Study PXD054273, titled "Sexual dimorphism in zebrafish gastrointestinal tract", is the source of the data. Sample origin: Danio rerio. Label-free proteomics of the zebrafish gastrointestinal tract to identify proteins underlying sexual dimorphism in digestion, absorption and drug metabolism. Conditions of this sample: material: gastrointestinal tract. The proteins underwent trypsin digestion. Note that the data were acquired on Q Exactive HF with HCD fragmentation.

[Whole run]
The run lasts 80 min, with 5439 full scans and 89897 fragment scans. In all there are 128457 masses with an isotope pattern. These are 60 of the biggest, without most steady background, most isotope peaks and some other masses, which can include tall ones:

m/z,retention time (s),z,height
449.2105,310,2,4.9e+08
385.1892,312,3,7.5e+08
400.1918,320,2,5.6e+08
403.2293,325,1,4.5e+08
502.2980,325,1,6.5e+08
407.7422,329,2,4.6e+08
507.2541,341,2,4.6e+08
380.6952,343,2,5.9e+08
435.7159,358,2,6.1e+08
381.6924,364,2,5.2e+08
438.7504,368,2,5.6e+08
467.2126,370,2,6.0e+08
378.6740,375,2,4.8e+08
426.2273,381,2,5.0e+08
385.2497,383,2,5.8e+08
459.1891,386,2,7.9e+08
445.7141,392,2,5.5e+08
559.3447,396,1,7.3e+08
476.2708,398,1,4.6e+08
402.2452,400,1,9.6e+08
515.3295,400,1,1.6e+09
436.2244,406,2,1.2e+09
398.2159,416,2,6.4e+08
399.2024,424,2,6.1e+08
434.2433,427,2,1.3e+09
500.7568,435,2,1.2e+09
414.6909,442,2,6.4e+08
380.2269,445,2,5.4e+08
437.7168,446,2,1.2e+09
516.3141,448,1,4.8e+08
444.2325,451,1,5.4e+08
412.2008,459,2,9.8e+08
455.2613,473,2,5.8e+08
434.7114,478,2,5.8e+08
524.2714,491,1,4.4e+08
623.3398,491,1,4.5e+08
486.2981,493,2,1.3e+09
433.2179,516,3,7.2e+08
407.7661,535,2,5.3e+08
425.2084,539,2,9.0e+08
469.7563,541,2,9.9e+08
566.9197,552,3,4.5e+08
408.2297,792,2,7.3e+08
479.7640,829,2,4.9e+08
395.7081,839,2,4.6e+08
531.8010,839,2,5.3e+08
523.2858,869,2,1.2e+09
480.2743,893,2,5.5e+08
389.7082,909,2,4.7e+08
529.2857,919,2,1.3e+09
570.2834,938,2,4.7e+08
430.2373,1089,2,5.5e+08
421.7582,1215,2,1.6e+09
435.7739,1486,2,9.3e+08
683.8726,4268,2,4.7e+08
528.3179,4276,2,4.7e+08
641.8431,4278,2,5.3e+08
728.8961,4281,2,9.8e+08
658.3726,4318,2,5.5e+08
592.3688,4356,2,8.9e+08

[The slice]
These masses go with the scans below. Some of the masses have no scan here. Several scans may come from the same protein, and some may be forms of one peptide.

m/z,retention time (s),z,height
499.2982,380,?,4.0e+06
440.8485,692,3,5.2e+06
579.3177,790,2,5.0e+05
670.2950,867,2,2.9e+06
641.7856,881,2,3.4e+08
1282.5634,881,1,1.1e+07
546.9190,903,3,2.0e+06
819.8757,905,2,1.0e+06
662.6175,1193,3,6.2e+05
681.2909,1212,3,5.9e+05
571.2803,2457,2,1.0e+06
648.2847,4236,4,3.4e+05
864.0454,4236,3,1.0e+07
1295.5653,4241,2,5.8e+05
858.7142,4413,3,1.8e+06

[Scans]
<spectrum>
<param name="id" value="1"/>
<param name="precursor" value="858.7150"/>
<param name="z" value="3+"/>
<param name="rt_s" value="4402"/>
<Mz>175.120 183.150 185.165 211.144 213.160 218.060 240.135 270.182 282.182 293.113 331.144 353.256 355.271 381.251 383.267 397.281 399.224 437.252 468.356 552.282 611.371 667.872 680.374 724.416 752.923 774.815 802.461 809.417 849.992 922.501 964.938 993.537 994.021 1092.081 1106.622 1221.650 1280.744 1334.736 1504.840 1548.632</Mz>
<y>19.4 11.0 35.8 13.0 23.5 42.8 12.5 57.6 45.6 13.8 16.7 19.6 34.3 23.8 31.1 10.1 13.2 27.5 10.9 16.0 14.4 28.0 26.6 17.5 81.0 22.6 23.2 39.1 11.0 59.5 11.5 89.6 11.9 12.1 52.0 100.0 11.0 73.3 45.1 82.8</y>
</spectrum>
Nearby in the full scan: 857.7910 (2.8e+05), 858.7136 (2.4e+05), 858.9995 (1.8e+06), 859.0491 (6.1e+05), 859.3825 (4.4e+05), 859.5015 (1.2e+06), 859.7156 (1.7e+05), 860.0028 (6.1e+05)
Interpretation: GC(cam)IWEPLAVPMC(cam)YYSENHGYK
Estimated confidence: tentative, 60%
Source protein: Sucrase-isomaltase, intestinal (si, A0AC58HWA7), if the peptide is right
Ion assignments: y12 at 1548.632, y12++ at 774.815, y16++ at 964.938, b2 at 218.060, b3 at 331.144
Probably mixed in: LVGLLDLALEKDYVR, 2+, precursor 859.00. Ions: y1 at 175.120, b2 at 213.160, b3 at 270.182, b4 at 383.267, y3 at 437.252, y4 at 552.282, y5 at 680.374, y6 at 809.417, y7 at 922.501, y8 at 993.537, y9 at 1106.622, y10 at 1221.650, b12 at 1280.744, y11 at 1334.736, y13 at 1504.840

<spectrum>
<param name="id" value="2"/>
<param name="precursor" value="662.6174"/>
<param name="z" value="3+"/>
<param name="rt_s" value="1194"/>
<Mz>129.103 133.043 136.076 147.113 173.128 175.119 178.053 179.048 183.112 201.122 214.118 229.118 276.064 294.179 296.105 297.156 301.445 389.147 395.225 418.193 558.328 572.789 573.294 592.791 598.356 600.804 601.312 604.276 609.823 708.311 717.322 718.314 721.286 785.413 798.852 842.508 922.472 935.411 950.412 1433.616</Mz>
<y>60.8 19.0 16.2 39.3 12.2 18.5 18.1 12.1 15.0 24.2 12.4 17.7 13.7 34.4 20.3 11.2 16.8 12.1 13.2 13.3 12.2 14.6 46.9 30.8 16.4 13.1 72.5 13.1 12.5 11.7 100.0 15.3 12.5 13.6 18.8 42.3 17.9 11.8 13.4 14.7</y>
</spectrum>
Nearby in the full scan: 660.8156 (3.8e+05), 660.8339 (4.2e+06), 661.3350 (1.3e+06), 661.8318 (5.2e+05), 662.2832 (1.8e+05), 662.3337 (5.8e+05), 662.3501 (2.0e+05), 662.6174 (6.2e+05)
Interpretation: IDC(cam)YPEEGATKAEC(cam)EGR at M+1
Estimated confidence: good, 85%
Source protein: Sucrase-isomaltase, intestinal (si, A0AC58HWA7)
Ion assignments: y1 at 175.119, y6 at 721.286, y11++ at 604.276, y13 at 1433.616, y13++ at 717.322, y14++ at 798.852, b2 at 229.118, b3 at 389.147, y13-H2O++ at 708.311, a2 at 201.122, C(cam) immonium at 133.043, Y immonium at 136.076

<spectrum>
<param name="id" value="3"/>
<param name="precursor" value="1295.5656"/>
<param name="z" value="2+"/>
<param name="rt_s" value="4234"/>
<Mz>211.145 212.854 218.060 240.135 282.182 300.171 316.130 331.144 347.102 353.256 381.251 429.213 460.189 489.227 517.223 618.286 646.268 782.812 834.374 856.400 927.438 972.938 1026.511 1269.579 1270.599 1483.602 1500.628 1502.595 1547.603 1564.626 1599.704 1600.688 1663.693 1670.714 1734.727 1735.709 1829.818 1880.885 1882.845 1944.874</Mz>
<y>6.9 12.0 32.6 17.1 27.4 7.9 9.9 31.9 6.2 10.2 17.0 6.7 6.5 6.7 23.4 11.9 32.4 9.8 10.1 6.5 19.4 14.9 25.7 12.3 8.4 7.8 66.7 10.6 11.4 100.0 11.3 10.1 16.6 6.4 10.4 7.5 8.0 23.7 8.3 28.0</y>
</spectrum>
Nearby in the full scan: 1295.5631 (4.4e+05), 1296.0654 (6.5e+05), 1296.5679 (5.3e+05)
Interpretation: GC(cam)IWEPLAVPM(ox)C(cam)YYSENHGYK
Estimated confidence: good, 90%
Source protein: Sucrase-isomaltase, intestinal (si, A0AC58HWA7)
Ion assignments: y7 at 834.374, y12 at 1564.626, y12++ at 782.812, y13 at 1663.693, y14 at 1734.727, y16 at 1944.874, y16++ at 972.938, b2 at 218.060, b3 at 331.144, b4 at 517.223, b5 at 646.268, b7 at 856.400, b8 at 927.438, b9 at 1026.511, b11 at 1270.599, y12-CH4SO at 1500.628, y12-NH3 at 1547.603, y15-H2O at 1829.818, a4 at 489.227, internal-PL at 211.145, internal-PLA at 282.182, internal-IW at 300.171, internal-WE at 316.130, internal-PLAV at 381.251, internal-IWE at 429.213

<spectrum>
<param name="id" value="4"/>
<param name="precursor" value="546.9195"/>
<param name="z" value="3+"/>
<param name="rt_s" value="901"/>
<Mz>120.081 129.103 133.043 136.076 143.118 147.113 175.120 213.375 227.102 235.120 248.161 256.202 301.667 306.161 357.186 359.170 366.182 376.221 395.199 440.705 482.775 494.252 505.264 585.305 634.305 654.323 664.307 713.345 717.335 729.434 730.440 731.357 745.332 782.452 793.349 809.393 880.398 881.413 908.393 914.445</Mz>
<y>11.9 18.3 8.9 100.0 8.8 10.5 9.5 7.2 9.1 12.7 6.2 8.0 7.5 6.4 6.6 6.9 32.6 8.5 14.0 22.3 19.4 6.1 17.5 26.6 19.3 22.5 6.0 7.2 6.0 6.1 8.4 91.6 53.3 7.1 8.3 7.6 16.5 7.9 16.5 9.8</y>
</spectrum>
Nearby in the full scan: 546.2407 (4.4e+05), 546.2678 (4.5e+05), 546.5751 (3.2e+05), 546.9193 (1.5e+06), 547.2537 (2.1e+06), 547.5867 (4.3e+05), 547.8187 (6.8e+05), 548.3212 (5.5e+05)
Interpretation: AERIDC(cam)YPEEGATK
Estimated confidence: firm, 99%
Source protein: Sucrase-isomaltase, intestinal (si, A0AC58HWA7)
Ion assignments: y1 at 147.113, y2 at 248.161, y4 at 376.221, y5 at 505.264, y6 at 634.305, y7 at 731.357, y7++ at 366.182, b3 at 357.186, b5 at 585.305, b6 at 745.332, b7 at 908.393, y1-H2O at 129.103, y7-H2O at 713.345, a6 at 717.335, a7 at 880.398, internal-PE at 227.102, C(cam) immonium at 133.043, Y immonium at 136.076

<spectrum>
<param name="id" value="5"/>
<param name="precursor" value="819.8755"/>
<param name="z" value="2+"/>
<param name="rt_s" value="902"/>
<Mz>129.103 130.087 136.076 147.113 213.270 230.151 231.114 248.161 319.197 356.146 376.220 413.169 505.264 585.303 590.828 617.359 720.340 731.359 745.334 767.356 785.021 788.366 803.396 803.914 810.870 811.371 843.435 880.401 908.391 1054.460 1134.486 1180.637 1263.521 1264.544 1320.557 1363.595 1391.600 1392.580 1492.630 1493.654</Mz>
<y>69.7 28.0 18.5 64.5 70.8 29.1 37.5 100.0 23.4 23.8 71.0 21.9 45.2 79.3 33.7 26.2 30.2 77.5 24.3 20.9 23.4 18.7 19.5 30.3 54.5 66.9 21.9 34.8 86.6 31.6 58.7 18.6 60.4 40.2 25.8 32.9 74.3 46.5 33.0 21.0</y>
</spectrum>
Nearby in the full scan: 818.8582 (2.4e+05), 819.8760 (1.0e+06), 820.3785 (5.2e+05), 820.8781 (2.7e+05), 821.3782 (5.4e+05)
Same neutral mass as scan 4, at another charge and at about the same time. Recurring here: scan 4's b5, b6, b7, y1, y2, y4, y5 and y7.
Interpretation: AERIDC(cam)YPEEGATK
Estimated confidence: firm, 99%
Source protein: Sucrase-isomaltase, intestinal (si, A0AC58HWA7)
Ion assignments: y1 at 147.113, y2 at 248.161, y3 at 319.197, y4 at 376.220, y5 at 505.264, y7 at 731.359, y9 at 1054.460, b5 at 585.303, b6 at 745.334, b7 at 908.391, b9 at 1134.486, b10 at 1263.521, b11 at 1320.557, b12 at 1391.600, b13 at 1492.630, y1-H2O at 129.103, y1-NH3 at 130.087, y2-H2O at 230.151, y11-H2O at 1264.544, a7 at 880.401, a12 at 1363.595, parent-H2O++ at 810.870, parent-NH3++ at 811.371, internal-PEE at 356.146, internal-PEEG at 413.169, Y immonium at 136.076

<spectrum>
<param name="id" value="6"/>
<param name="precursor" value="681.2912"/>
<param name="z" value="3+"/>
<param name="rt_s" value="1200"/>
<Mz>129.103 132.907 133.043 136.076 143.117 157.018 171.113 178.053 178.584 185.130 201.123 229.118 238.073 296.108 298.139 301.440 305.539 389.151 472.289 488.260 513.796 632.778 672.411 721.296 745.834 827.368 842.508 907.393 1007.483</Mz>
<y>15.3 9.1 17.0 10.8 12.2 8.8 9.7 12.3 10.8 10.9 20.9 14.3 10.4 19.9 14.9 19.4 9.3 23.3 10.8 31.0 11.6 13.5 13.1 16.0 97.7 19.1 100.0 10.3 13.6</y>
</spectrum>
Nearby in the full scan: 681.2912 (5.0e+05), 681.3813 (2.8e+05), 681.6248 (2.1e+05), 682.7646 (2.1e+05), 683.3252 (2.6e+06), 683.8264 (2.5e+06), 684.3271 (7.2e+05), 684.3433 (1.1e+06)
Interpretation: IDC(cam)YPEEGATK(cam)AEC(cam)EGR
Estimated confidence: speculative, 15%
Alternative assignments: IDC(cam)YPEE(cam)GATKAEC(cam)EGR - speculative, 15%; IDC(cam)YPE(cam)EGATKAEC(cam)EGR - speculative, 5%
Localization is not certain.
Source protein: Sucrase-isomaltase, intestinal (si, A0AC58HWA7), if the peptide is right
Ion assignments, taking the likeliest candidate: y6 at 721.296, y11++ at 632.778, y13++ at 745.834, y14++ at 827.368, y15++ at 907.393, b2 at 229.118, b3 at 389.151, a2 at 201.123, C(cam) immonium at 133.043, Y immonium at 136.076

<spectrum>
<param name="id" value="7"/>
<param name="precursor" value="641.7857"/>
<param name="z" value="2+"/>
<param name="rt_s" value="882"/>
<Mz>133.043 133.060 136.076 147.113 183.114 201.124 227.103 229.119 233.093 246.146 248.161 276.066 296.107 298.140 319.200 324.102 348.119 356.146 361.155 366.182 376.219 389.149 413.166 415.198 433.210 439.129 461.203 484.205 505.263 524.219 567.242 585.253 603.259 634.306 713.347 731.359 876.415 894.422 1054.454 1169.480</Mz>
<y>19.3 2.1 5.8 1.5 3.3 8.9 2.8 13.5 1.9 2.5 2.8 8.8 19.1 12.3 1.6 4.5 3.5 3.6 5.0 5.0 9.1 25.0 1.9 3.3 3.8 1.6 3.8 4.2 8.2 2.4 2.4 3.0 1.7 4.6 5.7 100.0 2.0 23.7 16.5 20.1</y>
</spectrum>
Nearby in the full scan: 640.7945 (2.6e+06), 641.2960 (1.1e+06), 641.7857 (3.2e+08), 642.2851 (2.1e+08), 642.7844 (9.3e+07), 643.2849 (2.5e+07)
Relative to scan 5, this peptide measures about 356.18 Da lighter. The peaks in common include scan 5's y1, y2, y3, y4, y5, y7 and y9. Shifted by that mass: that scan's b5 to 229.119 (b2 here), b6 to 389.149 (b3 here).
Interpretation: IDC(cam)YPEEGATK
Estimated confidence: firm, 99%
Source protein: Sucrase-isomaltase, intestinal (si, A0AC58HWA7)
Ion assignments: y1 at 147.113, y2 at 248.161, y3 at 319.200, y4 at 376.219, y5 at 505.263, y6 at 634.306, y7 at 731.359, y7++ at 366.182, y8 at 894.422, y9 at 1054.454, y10 at 1169.480, b2 at 229.119, b3 at 389.149, y7-H2O at 713.347, y8-H2O at 876.415, a2 at 201.124, a3 at 361.155, internal-PE at 227.103, internal-DC(cam) at 276.066, internal-C(cam)Y-CO at 296.107, internal-C(cam)Y at 324.102, internal-PEE at 356.146, internal-PEEG at 413.166, internal-DC(cam)Y at 439.129, internal-PEEGA at 484.205, internal-PEEGAT at 585.253, C(cam) immonium at 133.043, Y immonium at 136.076

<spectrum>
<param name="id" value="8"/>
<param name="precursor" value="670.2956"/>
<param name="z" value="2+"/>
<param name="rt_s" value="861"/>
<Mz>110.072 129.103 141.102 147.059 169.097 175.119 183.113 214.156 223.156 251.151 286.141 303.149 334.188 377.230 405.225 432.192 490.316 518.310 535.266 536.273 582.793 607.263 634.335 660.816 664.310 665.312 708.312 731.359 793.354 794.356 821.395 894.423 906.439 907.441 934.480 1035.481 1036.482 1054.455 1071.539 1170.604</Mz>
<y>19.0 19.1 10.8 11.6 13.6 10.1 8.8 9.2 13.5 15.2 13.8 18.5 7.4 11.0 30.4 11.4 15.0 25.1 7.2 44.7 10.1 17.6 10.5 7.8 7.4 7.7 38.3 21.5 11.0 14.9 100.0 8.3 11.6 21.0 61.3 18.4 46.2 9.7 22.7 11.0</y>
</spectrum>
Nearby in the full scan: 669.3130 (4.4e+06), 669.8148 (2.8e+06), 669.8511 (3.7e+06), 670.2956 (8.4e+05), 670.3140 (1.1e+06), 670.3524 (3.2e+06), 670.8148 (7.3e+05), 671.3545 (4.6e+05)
Interpretation: ID(cam)C(cam)YPEEGATK
Estimated confidence: speculative, 35%
Alternative assignments: (cam)-IDC(cam)YPEEGATK - speculative, 5%
Localization is not certain.
Source protein: Sucrase-isomaltase, intestinal (si, A0AC58HWA7), if the peptide is right
Ion assignments, taking the likeliest candidate: y7 at 731.359, y8 at 894.423, y9 at 1054.455, b2 at 286.141, y1-H2O at 129.103

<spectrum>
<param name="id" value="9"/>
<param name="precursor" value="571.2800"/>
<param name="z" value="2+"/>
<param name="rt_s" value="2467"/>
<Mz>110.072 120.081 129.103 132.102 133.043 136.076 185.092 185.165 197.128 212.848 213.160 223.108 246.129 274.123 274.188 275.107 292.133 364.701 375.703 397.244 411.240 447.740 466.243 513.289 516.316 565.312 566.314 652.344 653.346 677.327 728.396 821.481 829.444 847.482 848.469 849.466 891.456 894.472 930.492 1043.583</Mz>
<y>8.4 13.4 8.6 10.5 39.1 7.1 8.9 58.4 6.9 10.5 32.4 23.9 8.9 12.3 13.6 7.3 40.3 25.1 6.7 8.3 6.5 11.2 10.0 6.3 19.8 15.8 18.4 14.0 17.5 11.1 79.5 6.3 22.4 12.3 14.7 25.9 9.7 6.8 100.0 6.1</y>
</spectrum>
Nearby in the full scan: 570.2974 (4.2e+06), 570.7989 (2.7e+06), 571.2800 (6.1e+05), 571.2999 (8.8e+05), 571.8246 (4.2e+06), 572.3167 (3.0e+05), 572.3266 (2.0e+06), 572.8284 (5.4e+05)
Interpretation: SYTISWE(cam)AK
Estimated confidence: speculative, 35%
Source protein: Sucrase-isomaltase, intestinal (si, A0AC58HWA7), if the peptide is right
Ion assignments: y5 at 677.327, y7 at 891.456, y1-H2O at 129.103, a2 at 223.108, Y immonium at 136.076

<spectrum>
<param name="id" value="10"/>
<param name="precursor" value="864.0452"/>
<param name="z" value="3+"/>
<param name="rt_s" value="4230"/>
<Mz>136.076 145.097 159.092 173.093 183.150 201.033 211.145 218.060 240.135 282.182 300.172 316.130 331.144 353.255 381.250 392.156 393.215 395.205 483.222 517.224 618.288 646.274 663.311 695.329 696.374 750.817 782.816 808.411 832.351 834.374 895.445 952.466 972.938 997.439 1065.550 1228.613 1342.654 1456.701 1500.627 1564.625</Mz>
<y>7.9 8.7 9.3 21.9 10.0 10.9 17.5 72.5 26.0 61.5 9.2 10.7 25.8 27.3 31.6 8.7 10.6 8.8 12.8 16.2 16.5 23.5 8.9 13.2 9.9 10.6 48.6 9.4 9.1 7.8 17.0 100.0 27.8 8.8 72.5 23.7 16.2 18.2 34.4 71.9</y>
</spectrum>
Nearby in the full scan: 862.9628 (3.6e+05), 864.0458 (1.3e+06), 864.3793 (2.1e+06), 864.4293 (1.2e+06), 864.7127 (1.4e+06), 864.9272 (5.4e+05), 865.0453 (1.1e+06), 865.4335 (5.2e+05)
The same neutral mass as scan 3, at another charge and at about the same time. The peaks in common include that scan's b2, b3, b4, y7, y12, y12++ and y16++.
Interpretation: GC(cam)IWEPLAVPM(ox)C(cam)YYSENHGYK
Estimated confidence: good, 90%
Source protein: Sucrase-isomaltase, intestinal (si, A0AC58HWA7)
Ion assignments: y7 at 834.374, y8 at 997.439, y12 at 1564.625, y12++ at 782.816, y13++ at 832.351, y16++ at 972.938, b2 at 218.060, b3 at 331.144, b4 at 517.224, y12-CH4SO at 1500.627, y12-CH4SO++ at 750.817, internal-PLA at 282.182, internal-PLAV at 381.250, Y immonium at 136.076, W immonium at 159.092
Probably mixed in: TAVNNYIGSLNWGYR, 2+, precursor 864.43. Ions: b2 at 173.093, y3 at 395.205, b6 at 663.311, y5 at 695.329, y6 at 808.411, y7 at 895.445, y8 at 952.466, y9 at 1065.550, y10 at 1228.613, y11 at 1342.654, y12 at 1456.701

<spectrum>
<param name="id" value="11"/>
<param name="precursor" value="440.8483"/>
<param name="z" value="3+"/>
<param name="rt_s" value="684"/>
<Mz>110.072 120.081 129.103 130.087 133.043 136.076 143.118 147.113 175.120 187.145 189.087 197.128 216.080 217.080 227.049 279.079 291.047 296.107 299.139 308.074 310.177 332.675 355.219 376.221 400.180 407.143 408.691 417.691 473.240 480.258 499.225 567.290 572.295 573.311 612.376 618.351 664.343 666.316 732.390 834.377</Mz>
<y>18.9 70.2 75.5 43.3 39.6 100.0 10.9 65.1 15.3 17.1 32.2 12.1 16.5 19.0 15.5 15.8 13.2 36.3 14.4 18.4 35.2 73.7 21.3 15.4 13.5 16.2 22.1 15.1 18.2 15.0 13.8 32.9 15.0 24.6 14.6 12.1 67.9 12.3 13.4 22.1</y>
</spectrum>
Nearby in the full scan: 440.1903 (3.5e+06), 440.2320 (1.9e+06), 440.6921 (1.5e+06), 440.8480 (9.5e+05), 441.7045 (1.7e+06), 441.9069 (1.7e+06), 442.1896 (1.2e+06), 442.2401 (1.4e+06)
Interpretation: C(cam)YYSENHGYK
Estimated confidence: fair, 75%
Source protein: Sucrase-isomaltase, intestinal (si, A0AC58HWA7), if the peptide is right
Ion assignments: y1 at 147.113, y2 at 310.177, y7 at 834.377, y7++ at 417.691, y8++ at 499.225, y1-H2O at 129.103, y1-NH3 at 130.087, y7-H2O++ at 408.691, a1 at 133.043, a2 at 296.107, H immonium at 110.072, Y immonium at 136.076

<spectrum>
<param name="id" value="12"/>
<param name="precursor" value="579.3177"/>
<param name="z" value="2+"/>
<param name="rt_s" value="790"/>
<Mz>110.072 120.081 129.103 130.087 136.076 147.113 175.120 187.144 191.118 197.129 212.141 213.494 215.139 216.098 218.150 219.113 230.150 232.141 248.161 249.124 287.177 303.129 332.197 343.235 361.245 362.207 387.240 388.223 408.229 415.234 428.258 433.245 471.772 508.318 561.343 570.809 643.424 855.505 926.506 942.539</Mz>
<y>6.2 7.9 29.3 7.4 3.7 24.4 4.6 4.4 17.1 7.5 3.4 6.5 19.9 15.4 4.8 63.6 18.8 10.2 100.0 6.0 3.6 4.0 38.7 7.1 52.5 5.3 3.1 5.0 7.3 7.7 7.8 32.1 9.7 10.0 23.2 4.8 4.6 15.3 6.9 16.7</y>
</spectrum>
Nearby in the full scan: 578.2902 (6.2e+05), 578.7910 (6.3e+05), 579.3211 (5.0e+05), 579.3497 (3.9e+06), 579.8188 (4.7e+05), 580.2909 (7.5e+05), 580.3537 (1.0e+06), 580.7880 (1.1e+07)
Interpretation: SQSPDINKLR
Estimated confidence: good, 90%
Source protein: Sucrase-isomaltase, intestinal (si, A0AC58HWA7)
Ion assignments: y1 at 175.120, y5 at 643.424, y7 at 855.505, y7++ at 428.258, y8 at 942.539, y8++ at 471.772, b2 at 216.098, b3 at 303.129, parent-NH3++ at 570.809

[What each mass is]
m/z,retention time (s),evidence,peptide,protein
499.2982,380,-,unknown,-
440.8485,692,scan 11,C(cam)YYSENHGYK (uncertain),"Sucrase-isomaltase, intestinal (A0AC58HWA7), if the peptide is right"
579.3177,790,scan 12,SQSPDINKLR,"Sucrase-isomaltase, intestinal (A0AC58HWA7)"
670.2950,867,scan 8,ID(cam)C(cam)YPEEGATK (only a guess),"Sucrase-isomaltase, intestinal (A0AC58HWA7), if the peptide is right"
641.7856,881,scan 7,IDC(cam)YPEEGATK,"Sucrase-isomaltase, intestinal (A0AC58HWA7)"
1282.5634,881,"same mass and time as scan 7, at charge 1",IDC(cam)YPEEGATK,"Sucrase-isomaltase, intestinal (A0AC58HWA7)"
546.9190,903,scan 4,AERIDC(cam)YPEEGATK,"Sucrase-isomaltase, intestinal (A0AC58HWA7)"
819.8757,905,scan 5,AERIDC(cam)YPEEGATK,"Sucrase-isomaltase, intestinal (A0AC58HWA7)"
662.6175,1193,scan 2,IDC(cam)YPEEGATKAEC(cam)EGR at M+1,"Sucrase-isomaltase, intestinal (A0AC58HWA7)"
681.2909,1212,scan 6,IDC(cam)YPEEGATK(cam)AEC(cam)EGR (only a guess),"Sucrase-isomaltase, intestinal (A0AC58HWA7), if the peptide is right"
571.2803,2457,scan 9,SYTISWE(cam)AK (only a guess),"Sucrase-isomaltase, intestinal (A0AC58HWA7), if the peptide is right"
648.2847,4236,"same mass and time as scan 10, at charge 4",GC(cam)IWEPLAVPM(ox)C(cam)YYSENHGYK,"Sucrase-isomaltase, intestinal (A0AC58HWA7)"
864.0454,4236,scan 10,GC(cam)IWEPLAVPM(ox)C(cam)YYSENHGYK,"Sucrase-isomaltase, intestinal (A0AC58HWA7)"
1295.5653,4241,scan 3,GC(cam)IWEPLAVPM(ox)C(cam)YYSENHGYK,"Sucrase-isomaltase, intestinal (A0AC58HWA7)"
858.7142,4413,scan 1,GC(cam)IWEPLAVPMC(cam)YYSENHGYK (uncertain),"Sucrase-isomaltase, intestinal (A0AC58HWA7), if the peptide is right"

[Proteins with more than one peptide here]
- Scans 2, 3, 4, 5, 7, 10 and 12: 5 peptides of Sucrase-isomaltase, intestinal (si, A0AC58HWA7). These scans cover residues 923-963 and 989-998 of its 1809 residues. Scans 1, 6, 8, 9 and 11 may belong here too.